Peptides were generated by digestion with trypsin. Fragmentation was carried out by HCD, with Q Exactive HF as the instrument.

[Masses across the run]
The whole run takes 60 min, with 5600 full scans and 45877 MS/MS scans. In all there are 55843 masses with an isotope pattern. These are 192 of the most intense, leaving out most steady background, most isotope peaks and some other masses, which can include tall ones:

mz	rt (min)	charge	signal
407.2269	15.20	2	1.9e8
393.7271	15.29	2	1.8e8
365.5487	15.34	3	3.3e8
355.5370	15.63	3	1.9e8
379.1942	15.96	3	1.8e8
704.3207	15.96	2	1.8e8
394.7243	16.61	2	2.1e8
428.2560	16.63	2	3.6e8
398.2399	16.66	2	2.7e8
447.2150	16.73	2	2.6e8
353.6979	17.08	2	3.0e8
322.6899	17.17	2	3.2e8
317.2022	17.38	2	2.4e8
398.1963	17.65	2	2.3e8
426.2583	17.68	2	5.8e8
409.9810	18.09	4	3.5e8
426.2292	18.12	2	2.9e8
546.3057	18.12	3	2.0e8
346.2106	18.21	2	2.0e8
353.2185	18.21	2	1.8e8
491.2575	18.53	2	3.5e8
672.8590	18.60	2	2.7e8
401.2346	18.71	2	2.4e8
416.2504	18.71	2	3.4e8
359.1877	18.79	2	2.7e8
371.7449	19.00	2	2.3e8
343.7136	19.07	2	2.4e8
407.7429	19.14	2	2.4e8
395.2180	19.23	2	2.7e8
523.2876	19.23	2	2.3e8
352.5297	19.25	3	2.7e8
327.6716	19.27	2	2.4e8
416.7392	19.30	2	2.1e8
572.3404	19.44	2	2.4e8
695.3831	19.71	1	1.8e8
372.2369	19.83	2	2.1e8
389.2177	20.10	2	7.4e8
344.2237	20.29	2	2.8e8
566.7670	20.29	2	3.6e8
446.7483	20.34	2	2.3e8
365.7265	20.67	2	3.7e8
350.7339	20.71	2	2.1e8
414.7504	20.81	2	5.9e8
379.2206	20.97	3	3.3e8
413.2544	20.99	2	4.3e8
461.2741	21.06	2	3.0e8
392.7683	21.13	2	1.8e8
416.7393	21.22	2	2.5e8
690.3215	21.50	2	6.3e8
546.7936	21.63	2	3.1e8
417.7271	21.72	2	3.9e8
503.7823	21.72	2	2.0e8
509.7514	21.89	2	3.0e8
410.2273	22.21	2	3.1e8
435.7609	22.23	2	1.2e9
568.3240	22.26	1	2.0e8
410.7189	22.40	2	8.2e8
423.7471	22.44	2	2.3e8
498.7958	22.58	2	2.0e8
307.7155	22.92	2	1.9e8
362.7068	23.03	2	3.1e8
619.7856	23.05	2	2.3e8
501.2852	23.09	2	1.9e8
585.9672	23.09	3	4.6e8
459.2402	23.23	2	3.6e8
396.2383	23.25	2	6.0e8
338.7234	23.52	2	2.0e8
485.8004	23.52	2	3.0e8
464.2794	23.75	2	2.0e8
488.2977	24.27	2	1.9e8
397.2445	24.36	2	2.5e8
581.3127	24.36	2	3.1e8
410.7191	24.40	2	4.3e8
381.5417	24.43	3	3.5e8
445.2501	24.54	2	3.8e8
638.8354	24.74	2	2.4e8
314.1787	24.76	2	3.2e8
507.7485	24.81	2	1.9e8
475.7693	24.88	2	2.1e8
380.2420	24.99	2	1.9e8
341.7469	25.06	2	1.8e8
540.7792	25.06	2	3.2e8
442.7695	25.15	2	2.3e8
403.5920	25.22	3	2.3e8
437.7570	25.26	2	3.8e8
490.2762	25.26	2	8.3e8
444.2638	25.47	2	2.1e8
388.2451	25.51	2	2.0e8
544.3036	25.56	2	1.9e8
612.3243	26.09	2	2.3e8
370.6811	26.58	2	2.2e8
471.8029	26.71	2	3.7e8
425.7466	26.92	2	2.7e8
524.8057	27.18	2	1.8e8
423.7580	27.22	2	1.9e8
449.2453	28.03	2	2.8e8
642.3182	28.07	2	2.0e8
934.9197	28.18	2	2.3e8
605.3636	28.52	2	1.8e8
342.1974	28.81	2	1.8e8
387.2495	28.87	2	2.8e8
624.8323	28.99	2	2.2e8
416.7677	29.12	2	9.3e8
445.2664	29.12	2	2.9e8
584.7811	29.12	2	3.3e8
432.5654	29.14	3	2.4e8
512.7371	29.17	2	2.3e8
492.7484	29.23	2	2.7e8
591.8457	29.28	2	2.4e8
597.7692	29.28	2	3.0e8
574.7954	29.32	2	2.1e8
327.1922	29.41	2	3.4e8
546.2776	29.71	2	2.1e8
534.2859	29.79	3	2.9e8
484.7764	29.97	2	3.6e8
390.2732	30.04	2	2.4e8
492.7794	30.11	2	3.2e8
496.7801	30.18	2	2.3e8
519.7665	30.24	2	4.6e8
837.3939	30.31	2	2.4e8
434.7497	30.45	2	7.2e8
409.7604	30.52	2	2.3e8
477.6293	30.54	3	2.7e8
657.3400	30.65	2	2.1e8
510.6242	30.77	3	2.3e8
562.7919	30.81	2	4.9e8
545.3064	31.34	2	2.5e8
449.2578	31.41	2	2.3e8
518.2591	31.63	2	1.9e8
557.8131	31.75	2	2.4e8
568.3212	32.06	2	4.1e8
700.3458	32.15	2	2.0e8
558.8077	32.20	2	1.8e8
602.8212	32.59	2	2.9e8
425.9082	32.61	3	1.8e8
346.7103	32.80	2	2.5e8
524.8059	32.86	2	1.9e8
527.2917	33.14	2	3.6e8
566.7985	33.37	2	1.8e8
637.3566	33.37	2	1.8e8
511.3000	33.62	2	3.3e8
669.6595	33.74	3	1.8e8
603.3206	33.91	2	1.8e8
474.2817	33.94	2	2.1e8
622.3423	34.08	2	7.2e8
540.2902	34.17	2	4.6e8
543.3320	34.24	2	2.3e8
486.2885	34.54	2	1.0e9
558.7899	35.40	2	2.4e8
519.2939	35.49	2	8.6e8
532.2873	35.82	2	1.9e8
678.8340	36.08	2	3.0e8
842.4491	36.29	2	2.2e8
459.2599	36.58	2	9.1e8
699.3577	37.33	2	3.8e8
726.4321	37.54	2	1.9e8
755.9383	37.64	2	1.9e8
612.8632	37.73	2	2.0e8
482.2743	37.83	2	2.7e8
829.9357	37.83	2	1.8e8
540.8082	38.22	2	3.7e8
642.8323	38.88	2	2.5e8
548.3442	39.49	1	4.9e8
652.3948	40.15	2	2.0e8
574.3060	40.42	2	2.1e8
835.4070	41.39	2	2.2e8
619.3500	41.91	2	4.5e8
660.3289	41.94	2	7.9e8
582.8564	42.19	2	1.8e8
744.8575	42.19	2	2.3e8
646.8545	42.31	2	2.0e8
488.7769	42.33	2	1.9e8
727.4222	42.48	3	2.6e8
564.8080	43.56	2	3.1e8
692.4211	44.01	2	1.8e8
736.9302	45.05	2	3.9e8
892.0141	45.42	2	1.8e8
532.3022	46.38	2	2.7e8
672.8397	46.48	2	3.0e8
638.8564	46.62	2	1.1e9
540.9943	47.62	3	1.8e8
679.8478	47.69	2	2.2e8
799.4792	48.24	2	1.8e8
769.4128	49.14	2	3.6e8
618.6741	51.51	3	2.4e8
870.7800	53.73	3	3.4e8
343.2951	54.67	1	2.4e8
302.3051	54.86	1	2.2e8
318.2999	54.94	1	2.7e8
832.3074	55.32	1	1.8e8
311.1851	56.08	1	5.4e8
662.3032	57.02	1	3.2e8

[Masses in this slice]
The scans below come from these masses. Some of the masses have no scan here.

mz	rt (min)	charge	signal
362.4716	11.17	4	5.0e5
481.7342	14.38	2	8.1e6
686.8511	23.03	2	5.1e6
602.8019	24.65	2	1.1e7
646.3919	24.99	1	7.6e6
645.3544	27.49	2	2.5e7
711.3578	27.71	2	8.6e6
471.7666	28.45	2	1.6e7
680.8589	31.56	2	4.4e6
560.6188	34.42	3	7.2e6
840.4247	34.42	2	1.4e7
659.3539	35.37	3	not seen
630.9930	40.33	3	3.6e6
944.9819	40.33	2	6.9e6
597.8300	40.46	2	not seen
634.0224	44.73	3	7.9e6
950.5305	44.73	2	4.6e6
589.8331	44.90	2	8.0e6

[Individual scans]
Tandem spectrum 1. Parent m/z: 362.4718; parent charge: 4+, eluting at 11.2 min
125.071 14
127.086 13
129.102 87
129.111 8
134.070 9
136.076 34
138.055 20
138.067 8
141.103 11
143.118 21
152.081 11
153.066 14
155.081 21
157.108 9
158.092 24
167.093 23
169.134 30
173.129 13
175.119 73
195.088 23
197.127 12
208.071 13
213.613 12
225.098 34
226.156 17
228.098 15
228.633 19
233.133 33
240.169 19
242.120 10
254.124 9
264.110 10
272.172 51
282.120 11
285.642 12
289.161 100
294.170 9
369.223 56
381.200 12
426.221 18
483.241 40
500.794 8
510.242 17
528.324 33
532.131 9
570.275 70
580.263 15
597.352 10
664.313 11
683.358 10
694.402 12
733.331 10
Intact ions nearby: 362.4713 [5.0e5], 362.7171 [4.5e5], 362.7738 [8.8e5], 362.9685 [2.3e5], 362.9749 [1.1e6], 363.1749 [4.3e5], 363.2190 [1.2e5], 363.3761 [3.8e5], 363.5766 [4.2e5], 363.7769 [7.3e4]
Possible sequences: {"KTLQLALDLVSSR picked at isotope +3": "speculative"}
Fragment ions: [(175.119, "y1"), (158.092, "y1-17"), (157.108, "y1-18")]

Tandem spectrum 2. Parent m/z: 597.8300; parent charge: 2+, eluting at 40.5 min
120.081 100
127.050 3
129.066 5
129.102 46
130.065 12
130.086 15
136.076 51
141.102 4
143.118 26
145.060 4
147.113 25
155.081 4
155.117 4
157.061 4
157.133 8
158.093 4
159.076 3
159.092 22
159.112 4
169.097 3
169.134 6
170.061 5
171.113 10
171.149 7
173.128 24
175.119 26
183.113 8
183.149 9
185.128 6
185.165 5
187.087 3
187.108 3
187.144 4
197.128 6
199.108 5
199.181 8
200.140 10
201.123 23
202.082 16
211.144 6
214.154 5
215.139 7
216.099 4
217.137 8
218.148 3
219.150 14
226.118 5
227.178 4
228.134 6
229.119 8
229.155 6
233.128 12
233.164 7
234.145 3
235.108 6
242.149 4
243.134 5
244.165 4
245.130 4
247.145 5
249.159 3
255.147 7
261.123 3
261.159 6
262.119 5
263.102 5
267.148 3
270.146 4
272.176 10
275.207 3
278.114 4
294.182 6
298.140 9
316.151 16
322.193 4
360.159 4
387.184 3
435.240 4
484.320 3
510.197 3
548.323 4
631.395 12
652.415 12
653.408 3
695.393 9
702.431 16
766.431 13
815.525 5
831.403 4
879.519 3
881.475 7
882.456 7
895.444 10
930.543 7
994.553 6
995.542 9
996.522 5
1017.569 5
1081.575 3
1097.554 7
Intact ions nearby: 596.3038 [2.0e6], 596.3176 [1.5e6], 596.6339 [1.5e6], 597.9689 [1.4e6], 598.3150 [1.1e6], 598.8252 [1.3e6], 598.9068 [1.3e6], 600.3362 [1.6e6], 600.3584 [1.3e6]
Possible sequences: {"LSDLAFLLM(+15.99)R": "firm"}
Fragment ions: [(120.081, "imm F"), (175.119, "y1"), (173.128, "a2"), (201.123, "b2"), (702.431, "y6-64"), (316.151, "b3"), (766.431, "y6"), (631.395, "y5-64"), (695.393, "y5"), (298.140, "b3-18"), (183.113, "b2-18"), (930.543, "y8-64"), (994.553, "y8"), (1017.569, "y9-64"), (548.323, "y4"), (158.093, "y1-17"), (435.240, "y3"), (879.519, "y7"), (1081.575, "y9")]

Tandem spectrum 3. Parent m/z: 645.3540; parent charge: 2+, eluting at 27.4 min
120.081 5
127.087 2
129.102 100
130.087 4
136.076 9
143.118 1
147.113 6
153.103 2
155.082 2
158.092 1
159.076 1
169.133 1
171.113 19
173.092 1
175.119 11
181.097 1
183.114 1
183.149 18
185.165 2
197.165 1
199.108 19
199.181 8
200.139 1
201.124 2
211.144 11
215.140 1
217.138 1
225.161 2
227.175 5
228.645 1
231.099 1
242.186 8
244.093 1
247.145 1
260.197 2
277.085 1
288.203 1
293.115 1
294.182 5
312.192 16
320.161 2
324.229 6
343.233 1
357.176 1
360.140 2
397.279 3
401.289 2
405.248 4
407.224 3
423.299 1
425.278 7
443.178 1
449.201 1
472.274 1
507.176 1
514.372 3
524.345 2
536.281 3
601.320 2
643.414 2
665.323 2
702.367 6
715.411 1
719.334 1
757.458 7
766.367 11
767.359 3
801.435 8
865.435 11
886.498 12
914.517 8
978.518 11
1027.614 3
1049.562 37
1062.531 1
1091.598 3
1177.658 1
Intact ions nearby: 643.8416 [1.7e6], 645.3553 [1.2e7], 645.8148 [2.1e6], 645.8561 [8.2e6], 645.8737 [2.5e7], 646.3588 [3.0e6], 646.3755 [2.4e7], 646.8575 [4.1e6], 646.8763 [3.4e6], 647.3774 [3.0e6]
Possible sequences: {"TPILVTEEM(+15.99)IK": "firm"}
Fragment ions: [(129.102, "y1-18"), (171.113, "a2"), (199.108, "b2"), (312.192, "b3"), (766.367, "y6"), (978.518, "y8"), (865.435, "y7"), (914.517, "y8-64"), (801.435, "y7-64"), (425.278, "b4"), (702.367, "y6-64"), (324.229, "PIL internal"), (147.113, "y1"), (294.182, "b3-18"), (130.087, "y1-17"), (1091.598, "y9"), (397.279, "a4"), (536.281, "y4"), (260.197, "y2"), (665.323, "y5"), (524.345, "b5"), (601.320, "y5-64"), (360.140, "TEE internal"), (472.274, "y4-64"), (507.176, "TEEM(+15.99) internal"), (181.097, "b2-18"), (343.233, "y3-64"), (423.299, "PILV internal")]
Probable second peptide in the scan: LKYENELLLR/2 at m/z 645.87, with y1 175.119, b2 242.186, y2 288.203, y3 401.289, b3 405.248, y4 514.372, y5 643.414, y6 757.458, y7 886.498, y8 1049.562, y9 1177.658

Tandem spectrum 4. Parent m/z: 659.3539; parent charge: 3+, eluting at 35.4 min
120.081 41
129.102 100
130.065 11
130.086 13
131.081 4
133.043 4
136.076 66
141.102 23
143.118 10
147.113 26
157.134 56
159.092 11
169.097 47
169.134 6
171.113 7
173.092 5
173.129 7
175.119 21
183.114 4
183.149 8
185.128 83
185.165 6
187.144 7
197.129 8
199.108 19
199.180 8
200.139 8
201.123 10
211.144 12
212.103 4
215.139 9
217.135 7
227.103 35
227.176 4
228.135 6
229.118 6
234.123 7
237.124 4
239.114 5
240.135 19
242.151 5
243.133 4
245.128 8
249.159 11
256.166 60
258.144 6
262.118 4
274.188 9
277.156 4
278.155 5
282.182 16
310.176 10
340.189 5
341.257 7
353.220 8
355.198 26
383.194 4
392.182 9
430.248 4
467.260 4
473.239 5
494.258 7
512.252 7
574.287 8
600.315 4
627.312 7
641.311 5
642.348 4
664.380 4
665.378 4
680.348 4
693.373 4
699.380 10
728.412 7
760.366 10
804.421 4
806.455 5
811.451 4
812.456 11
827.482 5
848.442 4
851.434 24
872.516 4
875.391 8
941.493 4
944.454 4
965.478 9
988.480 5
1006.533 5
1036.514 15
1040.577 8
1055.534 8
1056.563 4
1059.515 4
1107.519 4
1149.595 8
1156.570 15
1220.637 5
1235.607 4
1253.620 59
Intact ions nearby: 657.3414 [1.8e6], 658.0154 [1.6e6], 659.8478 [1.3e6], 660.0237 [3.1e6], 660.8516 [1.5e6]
Possible sequences: {"LAALPEKPPAIDWTYYK": "firm"}
Fragment ions: [(129.102, "y1-18"), (185.128, "b2"), (136.076, "imm Y"), (256.166, "b3"), (1253.620, "y10"), (157.134, "a2"), (355.198, "PEK internal"), (147.113, "y1"), (282.182, "ALP internal"), (1156.570, "y9"), (130.086, "y1-17"), (159.092, "imm W"), (310.176, "y2"), (760.366, "y5"), (875.391, "y6"), (353.220, "b7-18^2"), (574.287, "y4"), (627.312, "y10^2"), (494.258, "PPAID internal"), (988.480, "y7"), (340.189, "LPE internal"), (473.239, "y3"), (237.124, "y3^2"), (693.373, "b13-17^2"), (1059.515, "y8"), (1235.607, "y10-18")]

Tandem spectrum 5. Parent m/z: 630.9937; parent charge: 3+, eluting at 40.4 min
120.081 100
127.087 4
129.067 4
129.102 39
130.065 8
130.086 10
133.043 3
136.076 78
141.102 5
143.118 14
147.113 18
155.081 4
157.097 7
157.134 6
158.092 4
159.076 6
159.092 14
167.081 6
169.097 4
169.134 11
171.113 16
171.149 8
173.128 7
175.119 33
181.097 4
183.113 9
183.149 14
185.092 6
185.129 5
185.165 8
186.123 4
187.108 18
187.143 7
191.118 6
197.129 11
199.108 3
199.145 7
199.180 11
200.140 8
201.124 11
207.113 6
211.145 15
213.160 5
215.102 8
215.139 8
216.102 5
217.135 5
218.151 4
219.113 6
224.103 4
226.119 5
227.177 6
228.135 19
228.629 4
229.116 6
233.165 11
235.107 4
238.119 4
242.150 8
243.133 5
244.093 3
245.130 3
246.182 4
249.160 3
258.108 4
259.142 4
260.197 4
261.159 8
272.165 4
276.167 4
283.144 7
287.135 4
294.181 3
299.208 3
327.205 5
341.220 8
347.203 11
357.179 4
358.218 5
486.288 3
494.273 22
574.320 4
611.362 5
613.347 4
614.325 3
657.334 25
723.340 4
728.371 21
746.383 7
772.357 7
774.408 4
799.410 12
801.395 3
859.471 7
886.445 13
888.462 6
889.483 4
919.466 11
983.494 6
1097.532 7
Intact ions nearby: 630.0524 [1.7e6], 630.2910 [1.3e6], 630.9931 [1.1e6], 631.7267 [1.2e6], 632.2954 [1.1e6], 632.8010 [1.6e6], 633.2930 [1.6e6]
Possible sequences: {"LGTPLFYGGPSAAYFATR picked at isotope +2": "firm"}
Fragment ions: [(120.081, "imm F"), (136.076, "imm Y"), (175.119, "y1"), (657.334, "y5"), (494.273, "y4"), (728.371, "y6"), (171.113, "b2"), (211.145, "PL internal"), (183.149, "PL-28 internal"), (143.118, "a2"), (886.445, "y8"), (799.410, "y7"), (233.165, "LF-28 internal"), (347.203, "y3"), (261.159, "LF internal"), (1097.532, "y11"), (157.097, "PS-28 internal"), (219.113, "FA internal"), (159.076, "GT internal"), (983.494, "y9"), (191.118, "FA-28 internal"), (888.462, "b9-18"), (167.081, "PS-18 internal"), (207.113, "AY-28 internal"), (185.092, "PS internal"), (127.087, "GP-28 internal"), (158.092, "y1-17"), (235.107, "AY internal"), (155.081, "GP internal"), (181.097, "TP-18 internal"), (276.167, "y2"), (259.142, "y2-17"), (199.108, "TP internal")]

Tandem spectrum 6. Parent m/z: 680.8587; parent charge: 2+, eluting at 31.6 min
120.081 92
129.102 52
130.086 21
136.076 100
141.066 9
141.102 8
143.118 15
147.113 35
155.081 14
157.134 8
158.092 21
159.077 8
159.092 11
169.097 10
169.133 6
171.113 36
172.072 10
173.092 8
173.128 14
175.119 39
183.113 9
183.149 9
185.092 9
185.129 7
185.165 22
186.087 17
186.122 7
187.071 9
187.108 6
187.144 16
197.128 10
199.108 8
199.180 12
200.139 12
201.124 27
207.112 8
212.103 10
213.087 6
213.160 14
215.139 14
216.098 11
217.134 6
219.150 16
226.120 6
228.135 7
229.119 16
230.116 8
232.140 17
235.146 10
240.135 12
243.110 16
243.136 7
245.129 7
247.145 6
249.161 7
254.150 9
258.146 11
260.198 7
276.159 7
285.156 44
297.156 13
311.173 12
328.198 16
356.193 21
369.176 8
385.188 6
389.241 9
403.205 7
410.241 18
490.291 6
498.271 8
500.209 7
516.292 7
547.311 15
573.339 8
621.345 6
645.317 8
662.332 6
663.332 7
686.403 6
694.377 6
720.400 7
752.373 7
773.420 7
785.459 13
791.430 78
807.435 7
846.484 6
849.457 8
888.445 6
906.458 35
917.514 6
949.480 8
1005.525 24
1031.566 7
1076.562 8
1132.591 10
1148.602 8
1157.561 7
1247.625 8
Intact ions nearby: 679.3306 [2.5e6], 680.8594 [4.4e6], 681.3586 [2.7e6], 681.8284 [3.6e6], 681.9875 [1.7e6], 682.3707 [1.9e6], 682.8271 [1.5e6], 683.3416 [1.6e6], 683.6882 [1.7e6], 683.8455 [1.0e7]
Possible sequences: {"LGNAVDPFGTIEK": "firm"}
Fragment ions: [(120.081, "imm F"), (791.430, "y7"), (129.102, "y1-18"), (285.156, "b3"), (171.113, "b2"), (147.113, "y1"), (906.458, "y8"), (1005.525, "y9"), (356.193, "b4"), (130.086, "y1-17"), (243.110, "GNA internal"), (328.198, "a4"), (143.118, "a2"), (547.311, "y5"), (258.146, "y2-18"), (389.241, "y3"), (1247.625, "y12"), (1076.562, "y10"), (276.159, "y2"), (773.420, "y7-18"), (694.377, "y6"), (888.445, "y8-18"), (490.291, "y4")]

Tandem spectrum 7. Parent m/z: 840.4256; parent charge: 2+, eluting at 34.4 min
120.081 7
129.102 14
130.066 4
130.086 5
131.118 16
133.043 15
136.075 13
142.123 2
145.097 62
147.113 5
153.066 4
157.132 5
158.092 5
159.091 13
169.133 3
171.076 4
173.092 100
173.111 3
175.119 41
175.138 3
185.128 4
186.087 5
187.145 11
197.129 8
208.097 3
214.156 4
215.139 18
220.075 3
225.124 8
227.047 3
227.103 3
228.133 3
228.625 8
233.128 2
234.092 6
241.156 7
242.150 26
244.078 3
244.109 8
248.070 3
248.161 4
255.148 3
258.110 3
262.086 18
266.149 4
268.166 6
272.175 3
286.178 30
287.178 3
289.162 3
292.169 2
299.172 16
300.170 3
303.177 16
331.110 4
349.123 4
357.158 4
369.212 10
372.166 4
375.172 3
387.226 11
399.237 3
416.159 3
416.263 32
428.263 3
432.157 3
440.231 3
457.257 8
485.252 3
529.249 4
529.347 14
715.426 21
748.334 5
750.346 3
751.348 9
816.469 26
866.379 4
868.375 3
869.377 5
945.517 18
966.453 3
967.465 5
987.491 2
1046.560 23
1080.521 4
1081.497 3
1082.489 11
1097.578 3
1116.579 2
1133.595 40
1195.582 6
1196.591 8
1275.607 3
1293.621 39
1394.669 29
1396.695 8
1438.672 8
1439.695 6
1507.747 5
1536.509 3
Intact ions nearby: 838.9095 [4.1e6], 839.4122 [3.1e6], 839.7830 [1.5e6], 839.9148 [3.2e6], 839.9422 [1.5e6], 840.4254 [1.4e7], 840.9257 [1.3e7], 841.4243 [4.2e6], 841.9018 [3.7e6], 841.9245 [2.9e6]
Possible sequences: {"TALTC(+57.02)STETWILQR": "firm"}
Fragment ions: [(173.092, "b2"), (145.097, "a2"), (175.119, "y1"), (1133.595, "y9"), (1293.621, "y10"), (416.263, "y3"), (286.178, "b3"), (1394.669, "y11"), (816.469, "y6"), (242.150, "LQ internal"), (1046.560, "y8"), (715.426, "y5"), (215.139, "LT internal"), (945.517, "y7"), (262.086, "TC(+57.02) internal"), (303.177, "y2"), (133.043, "imm C(cam)"), (529.347, "y4"), (159.091, "imm W"), (387.226, "b4"), (187.145, "LT-28 internal"), (369.212, "b4-18"), (197.129, "LT-18 internal"), (268.166, "b3-18"), (234.092, "TC(+57.02)-28 internal"), (158.092, "y1-17"), (157.132, "AL-28 internal"), (1507.747, "y12"), (529.249, "b5-18"), (357.158, "LTC(+57.02)-18 internal"), (185.128, "AL internal"), (214.156, "LQ-28 internal"), (220.075, "C(+57.02)S-28 internal"), (399.237, "y3-17"), (272.175, "WI-28 internal"), (1275.607, "y10-18"), (300.170, "WI internal"), (248.070, "C(+57.02)S internal"), (375.172, "LTC(+57.02) internal"), (1116.579, "y9-17")]

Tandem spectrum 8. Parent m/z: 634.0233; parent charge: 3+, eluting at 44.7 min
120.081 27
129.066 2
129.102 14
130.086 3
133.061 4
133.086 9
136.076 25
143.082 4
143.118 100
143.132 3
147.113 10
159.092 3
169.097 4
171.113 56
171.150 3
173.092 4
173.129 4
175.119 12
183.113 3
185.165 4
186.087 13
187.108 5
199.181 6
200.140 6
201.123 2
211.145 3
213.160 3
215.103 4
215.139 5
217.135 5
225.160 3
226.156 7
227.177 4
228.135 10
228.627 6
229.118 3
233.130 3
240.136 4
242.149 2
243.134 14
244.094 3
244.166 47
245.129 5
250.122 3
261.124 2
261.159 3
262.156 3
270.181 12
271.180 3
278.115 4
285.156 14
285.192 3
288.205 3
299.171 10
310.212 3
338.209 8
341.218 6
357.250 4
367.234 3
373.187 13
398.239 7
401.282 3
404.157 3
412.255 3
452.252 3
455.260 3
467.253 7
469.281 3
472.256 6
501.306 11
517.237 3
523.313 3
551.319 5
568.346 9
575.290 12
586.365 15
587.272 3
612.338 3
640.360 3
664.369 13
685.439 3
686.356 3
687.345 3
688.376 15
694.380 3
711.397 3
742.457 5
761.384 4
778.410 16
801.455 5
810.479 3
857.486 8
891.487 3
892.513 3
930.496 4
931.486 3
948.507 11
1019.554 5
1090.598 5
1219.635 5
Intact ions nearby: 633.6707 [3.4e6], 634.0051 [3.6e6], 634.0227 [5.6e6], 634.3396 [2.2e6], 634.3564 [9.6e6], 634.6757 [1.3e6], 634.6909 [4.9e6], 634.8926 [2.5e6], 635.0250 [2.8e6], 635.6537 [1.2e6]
Possible sequences: {"AVVANLLEAAGLNYGSLPK": "firm"}
Fragment ions: [(143.118, "a2"), (171.113, "b2"), (244.166, "y2"), (136.076, "imm Y"), (778.410, "y7"), (285.156, "VAN internal"), (243.134, "LE internal"), (129.102, "y1-18"), (664.369, "y6"), (186.087, "AN internal"), (270.181, "b3"), (948.507, "y9"), (501.306, "y5"), (147.113, "y1"), (299.171, "ANL internal"), (228.135, "NL internal"), (568.346, "b6"), (226.156, "y2-18"), (398.239, "VANL internal"), (200.140, "NL-28 internal"), (341.218, "b4"), (199.181, "LL-28 internal"), (1019.554, "y10"), (1090.598, "y11"), (551.319, "b6-17"), (215.139, "LE-28 internal"), (1219.635, "y12"), (357.250, "y3"), (143.082, "AA internal"), (278.115, "NY internal"), (930.496, "y9-18"), (173.129, "SL-28 internal"), (761.384, "y7-17"), (227.177, "LL internal"), (130.086, "y1-17"), (810.479, "b8"), (891.487, "y8"), (931.486, "y9-17"), (412.255, "ANLL internal"), (455.260, "b5"), (211.145, "LP internal"), (183.113, "SL-18 internal"), (201.123, "SL internal"), (129.066, "AG internal"), (242.149, "y5-18^2")]

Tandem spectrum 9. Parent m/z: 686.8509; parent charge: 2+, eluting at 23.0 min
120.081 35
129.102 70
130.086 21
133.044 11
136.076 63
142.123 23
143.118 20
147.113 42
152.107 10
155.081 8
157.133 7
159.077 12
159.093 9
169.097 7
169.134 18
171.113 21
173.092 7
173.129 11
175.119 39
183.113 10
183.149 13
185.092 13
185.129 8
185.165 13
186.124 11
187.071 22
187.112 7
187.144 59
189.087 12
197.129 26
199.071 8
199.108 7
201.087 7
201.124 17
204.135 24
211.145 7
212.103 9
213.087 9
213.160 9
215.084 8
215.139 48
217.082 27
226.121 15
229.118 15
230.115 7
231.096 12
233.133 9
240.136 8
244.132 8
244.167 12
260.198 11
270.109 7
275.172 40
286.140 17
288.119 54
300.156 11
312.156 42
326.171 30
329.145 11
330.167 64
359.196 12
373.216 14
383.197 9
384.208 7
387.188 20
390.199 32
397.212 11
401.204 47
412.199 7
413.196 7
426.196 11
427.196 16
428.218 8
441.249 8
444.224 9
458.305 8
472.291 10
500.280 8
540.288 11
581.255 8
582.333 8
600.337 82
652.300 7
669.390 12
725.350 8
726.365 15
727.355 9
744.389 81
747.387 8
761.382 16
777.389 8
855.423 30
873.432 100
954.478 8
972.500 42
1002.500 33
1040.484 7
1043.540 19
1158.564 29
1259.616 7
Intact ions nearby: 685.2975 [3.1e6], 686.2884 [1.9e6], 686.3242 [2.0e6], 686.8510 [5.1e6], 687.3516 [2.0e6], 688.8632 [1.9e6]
Possible sequences: {"LTDAVEGSPLDAGK": "firm"}
Fragment ions: [(873.432, "y9"), (600.337, "y6"), (744.389, "y8"), (129.102, "y1-18"), (330.167, "b3"), (187.144, "a2"), (288.119, "TDA internal"), (215.139, "b2"), (401.204, "b4"), (312.156, "b3-18"), (147.113, "y1"), (972.500, "y10"), (275.172, "y3"), (390.199, "y4"), (855.423, "y9-18"), (326.171, "PLD internal"), (1158.564, "y12"), (217.082, "TD internal"), (197.129, "b2-18"), (204.135, "y2"), (187.071, "DA internal"), (130.086, "y1-17"), (171.113, "AV internal"), (143.118, "AV-28 internal"), (387.188, "TDAV internal"), (1043.540, "y11"), (201.124, "VE-28 internal"), (286.140, "DAV internal"), (229.118, "VE internal"), (185.092, "SP internal"), (183.149, "PL-28 internal"), (159.077, "DA-28 internal"), (189.087, "TD-28 internal"), (186.124, "y2-18"), (300.156, "AVE internal"), (397.212, "PLDA internal"), (383.197, "b4-18"), (199.071, "TD-18 internal"), (428.218, "y9-18^2"), (211.145, "PL internal"), (270.109, "TDA-18 internal"), (1259.616, "y13")]

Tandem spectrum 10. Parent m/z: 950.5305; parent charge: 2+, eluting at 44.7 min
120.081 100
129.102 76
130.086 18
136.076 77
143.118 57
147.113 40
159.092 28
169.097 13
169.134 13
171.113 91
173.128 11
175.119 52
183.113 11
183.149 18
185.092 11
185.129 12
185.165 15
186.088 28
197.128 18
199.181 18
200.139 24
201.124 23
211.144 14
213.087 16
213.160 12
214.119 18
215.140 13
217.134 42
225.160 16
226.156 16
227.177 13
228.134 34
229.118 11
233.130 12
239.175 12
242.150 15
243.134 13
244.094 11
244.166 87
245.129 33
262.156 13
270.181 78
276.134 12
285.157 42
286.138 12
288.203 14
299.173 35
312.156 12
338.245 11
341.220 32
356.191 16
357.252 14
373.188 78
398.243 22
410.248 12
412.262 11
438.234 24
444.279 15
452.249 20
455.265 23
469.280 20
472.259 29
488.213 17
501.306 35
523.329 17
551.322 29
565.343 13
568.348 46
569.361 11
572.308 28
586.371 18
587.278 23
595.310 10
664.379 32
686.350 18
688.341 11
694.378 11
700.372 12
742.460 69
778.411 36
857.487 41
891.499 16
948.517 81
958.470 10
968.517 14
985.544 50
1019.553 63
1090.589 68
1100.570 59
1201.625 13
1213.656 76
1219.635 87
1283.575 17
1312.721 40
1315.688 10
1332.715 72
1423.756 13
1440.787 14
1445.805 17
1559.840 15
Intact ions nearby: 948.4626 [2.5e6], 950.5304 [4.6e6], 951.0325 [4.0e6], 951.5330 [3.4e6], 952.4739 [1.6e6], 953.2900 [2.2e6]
Same neutral mass as scan 8, at another charge and at about the same time. The peaks in common include scan 8's y3, y5, y7, y8, y9, y10, y11 and y12.
Possible sequences: {"AVVANLLEAAGLNYGSLPK": "firm"}
Fragment ions: [(171.113, "b2"), (1219.635, "y12"), (244.166, "y2"), (948.517, "y9"), (270.181, "b3"), (136.076, "imm Y"), (129.102, "y1-18"), (1332.715, "y13"), (1090.589, "y11"), (1019.553, "y10"), (143.118, "a2"), (568.348, "b6"), (285.157, "VAN internal"), (147.113, "y1"), (778.411, "y7"), (501.306, "y5"), (299.173, "ANL internal"), (228.134, "NL internal"), (341.220, "b4"), (551.322, "b6-17"), (186.088, "AN internal"), (438.234, "b5-17"), (200.139, "NL-28 internal"), (455.265, "b5"), (201.124, "SL internal"), (398.243, "VANL internal"), (130.086, "y1-17"), (199.181, "LL-28 internal"), (183.149, "LP-28 internal"), (1445.805, "y14"), (891.499, "y8"), (356.191, "AGLN internal"), (226.156, "y2-18"), (1559.840, "y15"), (242.150, "AGL internal"), (444.279, "y4"), (357.252, "y3"), (211.144, "LP internal"), (227.177, "LL internal"), (215.140, "LE-28 internal"), (243.134, "LE internal"), (1201.625, "y12-18"), (183.113, "SL-18 internal"), (173.128, "SL-28 internal"), (1315.688, "y13-17")]

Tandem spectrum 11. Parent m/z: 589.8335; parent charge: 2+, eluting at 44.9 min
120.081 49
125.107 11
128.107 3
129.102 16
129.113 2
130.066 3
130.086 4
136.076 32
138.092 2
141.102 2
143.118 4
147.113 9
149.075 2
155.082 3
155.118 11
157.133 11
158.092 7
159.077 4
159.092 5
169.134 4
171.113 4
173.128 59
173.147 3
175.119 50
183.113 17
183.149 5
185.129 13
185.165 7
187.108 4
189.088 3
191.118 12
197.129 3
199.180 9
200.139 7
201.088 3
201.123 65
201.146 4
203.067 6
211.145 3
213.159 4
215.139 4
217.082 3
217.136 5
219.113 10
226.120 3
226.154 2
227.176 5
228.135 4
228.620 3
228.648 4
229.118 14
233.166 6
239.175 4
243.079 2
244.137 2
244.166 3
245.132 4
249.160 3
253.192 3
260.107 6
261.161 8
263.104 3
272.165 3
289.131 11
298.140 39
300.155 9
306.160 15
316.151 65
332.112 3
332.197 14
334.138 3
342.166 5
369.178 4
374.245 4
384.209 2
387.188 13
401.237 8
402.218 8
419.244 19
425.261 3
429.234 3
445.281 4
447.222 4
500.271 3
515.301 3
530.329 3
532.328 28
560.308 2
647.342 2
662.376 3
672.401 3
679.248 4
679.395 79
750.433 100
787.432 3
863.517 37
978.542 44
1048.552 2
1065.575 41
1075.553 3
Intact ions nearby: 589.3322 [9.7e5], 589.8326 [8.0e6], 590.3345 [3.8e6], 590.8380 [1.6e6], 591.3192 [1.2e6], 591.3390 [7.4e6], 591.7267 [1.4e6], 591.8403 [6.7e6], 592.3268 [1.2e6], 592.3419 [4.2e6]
Against scan 2, this peptide measures about 15.99 Da lighter. Shared peaks include scan 2's b2, b3 and y1. Shifted by that mass: scan 2's y3 to 419.244, y4 to 532.328, y5 to 679.395, y6 to 750.433, y7 to 863.517.
Possible sequences: {"LSDLAFLLMR": "firm"}
Fragment ions: [(750.433, "y6"), (679.395, "y5"), (316.151, "b3"), (201.123, "b2"), (173.128, "a2"), (175.119, "y1"), (120.081, "imm F"), (978.542, "y8"), (1065.575, "y9"), (298.140, "b3-18"), (863.517, "y7"), (532.328, "y4"), (419.244, "y3"), (183.113, "b2-18"), (306.160, "y2"), (332.197, "LAF internal"), (229.118, "DL internal"), (185.129, "LA internal"), (387.188, "SDLA internal"), (191.118, "AF-28 internal"), (289.131, "y2-17"), (157.133, "LA-28 internal"), (219.113, "AF internal"), (300.155, "DLA internal"), (199.180, "LL-28 internal"), (401.237, "a4"), (402.218, "y3-17"), (261.161, "FL internal"), (158.092, "y1-17"), (233.166, "FL-28 internal"), (203.067, "SD internal"), (217.136, "LM-28 internal"), (227.176, "LL internal"), (445.281, "LAFL internal"), (447.222, "DLAF internal"), (245.132, "LM internal"), (374.245, "FLL internal"), (429.234, "b4"), (515.301, "y4-17"), (662.376, "y5-17"), (500.271, "b5"), (647.342, "b6"), (1048.552, "y9-17"), (129.113, "imm R")]

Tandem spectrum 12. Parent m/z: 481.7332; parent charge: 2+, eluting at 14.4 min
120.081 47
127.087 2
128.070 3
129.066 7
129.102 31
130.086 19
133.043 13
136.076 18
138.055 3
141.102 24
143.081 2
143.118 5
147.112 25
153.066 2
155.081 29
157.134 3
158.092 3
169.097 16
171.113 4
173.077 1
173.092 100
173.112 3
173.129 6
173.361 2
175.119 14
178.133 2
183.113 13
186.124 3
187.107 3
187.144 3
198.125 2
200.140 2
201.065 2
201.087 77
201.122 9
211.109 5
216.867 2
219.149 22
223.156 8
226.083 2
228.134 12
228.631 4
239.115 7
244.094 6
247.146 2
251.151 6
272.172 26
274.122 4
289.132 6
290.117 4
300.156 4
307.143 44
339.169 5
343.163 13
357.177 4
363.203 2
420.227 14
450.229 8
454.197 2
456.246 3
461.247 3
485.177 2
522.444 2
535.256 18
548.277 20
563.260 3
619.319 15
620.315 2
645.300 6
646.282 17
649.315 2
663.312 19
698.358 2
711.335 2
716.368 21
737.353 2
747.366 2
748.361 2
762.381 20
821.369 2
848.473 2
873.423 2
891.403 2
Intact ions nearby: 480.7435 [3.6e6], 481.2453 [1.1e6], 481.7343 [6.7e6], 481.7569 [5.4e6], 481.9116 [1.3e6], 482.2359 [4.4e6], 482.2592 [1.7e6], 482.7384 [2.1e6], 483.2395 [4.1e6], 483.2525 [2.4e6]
Possible sequences: {"AEVQDIC(+57.02)K": "firm"}
Fragment ions: [(173.092, "a2"), (201.087, "b2"), (307.143, "y2"), (129.102, "y1-18"), (147.112, "y1"), (762.381, "y6"), (130.086, "y1-17"), (663.312, "y5"), (535.256, "y4"), (646.282, "y5-17"), (420.227, "y3"), (133.043, "imm C(cam)"), (343.163, "VQD internal"), (228.134, "VQ internal"), (244.094, "QD internal"), (645.300, "y5-18"), (289.132, "y2-18"), (339.169, "EVQ-18 internal"), (290.117, "y2-17"), (357.177, "EVQ internal"), (300.156, "b3"), (274.122, "IC(+57.02) internal"), (456.246, "VQDI internal"), (200.140, "VQ-28 internal")]
Probable second peptide in the scan: FVPASGAASR/2 at m/z 481.76, with y1 175.119, b2 247.146, y5 461.247, y6 548.277, y7 619.319, y8 716.368

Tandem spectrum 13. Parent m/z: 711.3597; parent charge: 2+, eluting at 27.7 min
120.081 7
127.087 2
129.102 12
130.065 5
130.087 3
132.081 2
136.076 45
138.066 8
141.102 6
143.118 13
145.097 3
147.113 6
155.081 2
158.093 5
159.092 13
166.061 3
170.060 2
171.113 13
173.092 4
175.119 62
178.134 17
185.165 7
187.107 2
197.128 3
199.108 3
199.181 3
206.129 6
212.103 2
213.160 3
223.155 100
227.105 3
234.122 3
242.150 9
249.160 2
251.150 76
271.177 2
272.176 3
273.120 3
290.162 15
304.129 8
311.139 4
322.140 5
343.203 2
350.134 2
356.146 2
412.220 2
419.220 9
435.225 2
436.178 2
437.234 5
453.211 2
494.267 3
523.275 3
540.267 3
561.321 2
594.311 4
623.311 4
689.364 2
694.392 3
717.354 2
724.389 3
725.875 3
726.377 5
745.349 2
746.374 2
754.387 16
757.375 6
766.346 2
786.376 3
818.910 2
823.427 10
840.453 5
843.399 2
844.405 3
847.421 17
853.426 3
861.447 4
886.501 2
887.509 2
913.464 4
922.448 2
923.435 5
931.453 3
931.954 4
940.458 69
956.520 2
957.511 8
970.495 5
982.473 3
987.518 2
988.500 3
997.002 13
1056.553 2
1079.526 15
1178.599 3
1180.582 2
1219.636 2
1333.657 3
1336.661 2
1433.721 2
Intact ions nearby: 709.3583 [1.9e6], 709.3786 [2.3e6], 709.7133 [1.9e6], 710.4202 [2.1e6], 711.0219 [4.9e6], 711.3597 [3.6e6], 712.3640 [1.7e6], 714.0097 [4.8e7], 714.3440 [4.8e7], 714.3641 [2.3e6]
Possible sequences: {"GLATPEEYATLEK": "good"}
Fragment ions: [(136.076, "imm Y"), (1079.526, "y9"), (171.113, "b2"), (143.118, "a2"), (129.102, "y1-18"), (242.150, "b3"), (147.113, "y1"), (540.267, "y9^2"), (853.426, "y7"), (130.087, "y1-17"), (982.473, "y8"), (724.389, "y6"), (1180.582, "y10"), (561.321, "y5")]

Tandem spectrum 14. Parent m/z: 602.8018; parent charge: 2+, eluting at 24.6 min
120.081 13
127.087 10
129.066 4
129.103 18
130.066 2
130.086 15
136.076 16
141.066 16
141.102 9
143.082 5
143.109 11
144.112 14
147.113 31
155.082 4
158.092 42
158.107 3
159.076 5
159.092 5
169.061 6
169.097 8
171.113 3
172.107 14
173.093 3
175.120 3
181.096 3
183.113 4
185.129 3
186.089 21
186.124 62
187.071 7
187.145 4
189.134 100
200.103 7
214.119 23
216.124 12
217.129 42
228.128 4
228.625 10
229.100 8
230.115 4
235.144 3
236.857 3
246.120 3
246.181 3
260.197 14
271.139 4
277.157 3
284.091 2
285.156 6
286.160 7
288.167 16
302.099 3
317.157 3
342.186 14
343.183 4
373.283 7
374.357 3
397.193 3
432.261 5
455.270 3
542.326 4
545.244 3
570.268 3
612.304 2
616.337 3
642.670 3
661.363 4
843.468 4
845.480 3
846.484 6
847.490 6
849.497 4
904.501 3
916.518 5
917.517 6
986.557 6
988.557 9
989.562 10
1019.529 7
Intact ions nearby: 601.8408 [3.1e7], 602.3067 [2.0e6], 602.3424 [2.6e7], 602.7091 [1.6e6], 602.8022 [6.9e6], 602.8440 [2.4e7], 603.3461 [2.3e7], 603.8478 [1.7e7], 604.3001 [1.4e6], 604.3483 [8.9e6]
Possible sequences: none found

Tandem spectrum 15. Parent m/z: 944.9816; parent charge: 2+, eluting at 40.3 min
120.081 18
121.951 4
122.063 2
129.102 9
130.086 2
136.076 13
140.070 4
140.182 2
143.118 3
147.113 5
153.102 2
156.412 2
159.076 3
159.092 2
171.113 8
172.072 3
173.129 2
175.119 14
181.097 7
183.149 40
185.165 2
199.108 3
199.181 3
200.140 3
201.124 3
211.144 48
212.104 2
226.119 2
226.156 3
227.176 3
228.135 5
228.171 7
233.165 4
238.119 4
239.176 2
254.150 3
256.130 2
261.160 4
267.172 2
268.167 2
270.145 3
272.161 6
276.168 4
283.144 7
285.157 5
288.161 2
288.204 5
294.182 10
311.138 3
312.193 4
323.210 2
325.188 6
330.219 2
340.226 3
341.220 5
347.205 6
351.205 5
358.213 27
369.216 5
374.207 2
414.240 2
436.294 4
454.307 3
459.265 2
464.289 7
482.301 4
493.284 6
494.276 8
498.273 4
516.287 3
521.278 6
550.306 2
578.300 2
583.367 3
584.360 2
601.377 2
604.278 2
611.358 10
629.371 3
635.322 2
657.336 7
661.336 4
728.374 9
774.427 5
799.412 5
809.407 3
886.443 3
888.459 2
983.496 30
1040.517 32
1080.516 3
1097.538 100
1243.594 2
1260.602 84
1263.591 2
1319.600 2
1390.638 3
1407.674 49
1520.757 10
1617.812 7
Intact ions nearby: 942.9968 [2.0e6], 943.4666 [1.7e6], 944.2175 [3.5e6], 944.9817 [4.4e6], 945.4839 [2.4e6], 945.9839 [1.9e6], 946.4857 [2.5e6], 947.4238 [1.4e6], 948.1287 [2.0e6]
Possible sequences: {"LGTPLFYGGPSAAYFATR": "firm"}
Fragment ions: [(1097.538, "y11"), (1260.602, "y12"), (1407.674, "y13"), (211.144, "PL internal"), (183.149, "PL-28 internal"), (1040.517, "y10"), (983.496, "y9"), (358.213, "PLF internal"), (120.081, "imm F"), (175.119, "y1"), (136.076, "imm Y"), (611.358, "b6-18"), (1520.757, "y14"), (294.182, "TPL-18 internal"), (728.374, "y6"), (494.276, "y4"), (171.113, "b2"), (283.144, "FY-28 internal"), (1617.812, "y15"), (181.097, "TP-18 internal"), (657.336, "y5"), (464.289, "b5-18"), (272.161, "b3"), (521.278, "PLFY internal"), (347.205, "y3"), (341.220, "a4"), (369.216, "b4"), (799.412, "y7"), (774.427, "b7-18"), (351.205, "b4-18"), (238.119, "GTP-18 internal"), (312.193, "TPL internal"), (261.160, "LF internal"), (276.168, "y2"), (482.301, "b5"), (233.165, "LF-28 internal"), (311.138, "FY internal"), (254.150, "b3-18"), (809.407, "y15^2"), (886.443, "y8"), (454.307, "a5"), (159.076, "GT internal"), (199.108, "TP internal"), (143.118, "a2"), (629.371, "b6"), (1390.638, "y13-17"), (1080.516, "y11-17"), (256.130, "GTP internal"), (153.102, "b2-18"), (635.322, "PLFYGG internal"), (212.104, "GGP internal"), (888.459, "b9-18"), (578.300, "PLFYG internal")]

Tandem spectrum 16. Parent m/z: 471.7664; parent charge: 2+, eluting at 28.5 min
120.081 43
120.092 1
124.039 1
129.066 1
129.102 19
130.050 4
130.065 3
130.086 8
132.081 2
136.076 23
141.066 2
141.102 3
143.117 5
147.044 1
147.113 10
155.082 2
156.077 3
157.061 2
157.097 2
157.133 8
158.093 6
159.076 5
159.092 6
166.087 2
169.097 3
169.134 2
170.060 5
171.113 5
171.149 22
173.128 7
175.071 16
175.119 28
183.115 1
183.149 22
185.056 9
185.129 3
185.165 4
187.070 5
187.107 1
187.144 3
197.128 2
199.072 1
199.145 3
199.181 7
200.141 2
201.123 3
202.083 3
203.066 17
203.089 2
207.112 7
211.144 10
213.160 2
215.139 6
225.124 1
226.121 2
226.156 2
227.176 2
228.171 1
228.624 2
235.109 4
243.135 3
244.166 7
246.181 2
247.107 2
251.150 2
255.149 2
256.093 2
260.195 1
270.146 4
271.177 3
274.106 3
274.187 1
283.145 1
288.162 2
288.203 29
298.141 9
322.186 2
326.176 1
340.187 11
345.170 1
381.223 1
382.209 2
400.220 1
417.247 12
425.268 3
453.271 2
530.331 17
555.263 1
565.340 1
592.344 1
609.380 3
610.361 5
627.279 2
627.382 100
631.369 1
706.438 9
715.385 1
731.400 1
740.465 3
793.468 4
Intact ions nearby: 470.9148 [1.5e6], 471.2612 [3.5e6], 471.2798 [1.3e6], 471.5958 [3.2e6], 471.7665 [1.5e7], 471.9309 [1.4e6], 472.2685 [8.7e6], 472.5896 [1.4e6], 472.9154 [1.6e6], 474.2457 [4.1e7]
Possible sequences: {"DSIPLEIR": "firm"}
Fragment ions: [(627.382, "y5"), (288.203, "y2"), (175.119, "y1"), (183.149, "IP-28 internal"), (203.066, "b2"), (530.331, "y4"), (175.071, "a2"), (417.247, "y3"), (340.187, "PLE internal"), (211.144, "IP internal"), (185.056, "b2-18"), (298.141, "b3-18"), (173.128, "SI-28 internal"), (158.093, "y1-17"), (215.139, "LE-28 internal"), (610.361, "y5-17"), (271.177, "y2-17"), (740.465, "y6"), (201.123, "SI internal"), (243.135, "LE internal"), (453.271, "IPLE internal"), (183.115, "SI-18 internal"), (400.220, "y3-17"), (225.124, "LE-18 internal")]

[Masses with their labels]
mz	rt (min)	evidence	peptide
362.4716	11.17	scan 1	KTLQLALDLVSSR picked at isotope +3 (only a guess)
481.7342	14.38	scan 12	AEVQDIC(+57.02)K
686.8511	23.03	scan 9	LTDAVEGSPLDAGK
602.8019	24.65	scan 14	unlabelled
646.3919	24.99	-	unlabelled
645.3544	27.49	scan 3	TPILVTEEM(+15.99)IK
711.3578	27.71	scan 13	GLATPEEYATLEK
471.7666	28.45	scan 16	DSIPLEIR
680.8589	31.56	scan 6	LGNAVDPFGTIEK
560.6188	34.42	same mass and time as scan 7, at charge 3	TALTC(+57.02)STETWILQR
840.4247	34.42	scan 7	TALTC(+57.02)STETWILQR
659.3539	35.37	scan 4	LAALPEKPPAIDWTYYK
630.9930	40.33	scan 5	LGTPLFYGGPSAAYFATR picked at isotope +2
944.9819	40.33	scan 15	LGTPLFYGGPSAAYFATR
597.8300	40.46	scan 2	LSDLAFLLM(+15.99)R
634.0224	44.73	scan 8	AVVANLLEAAGLNYGSLPK
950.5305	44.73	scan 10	AVVANLLEAAGLNYGSLPK
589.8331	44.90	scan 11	LSDLAFLLMR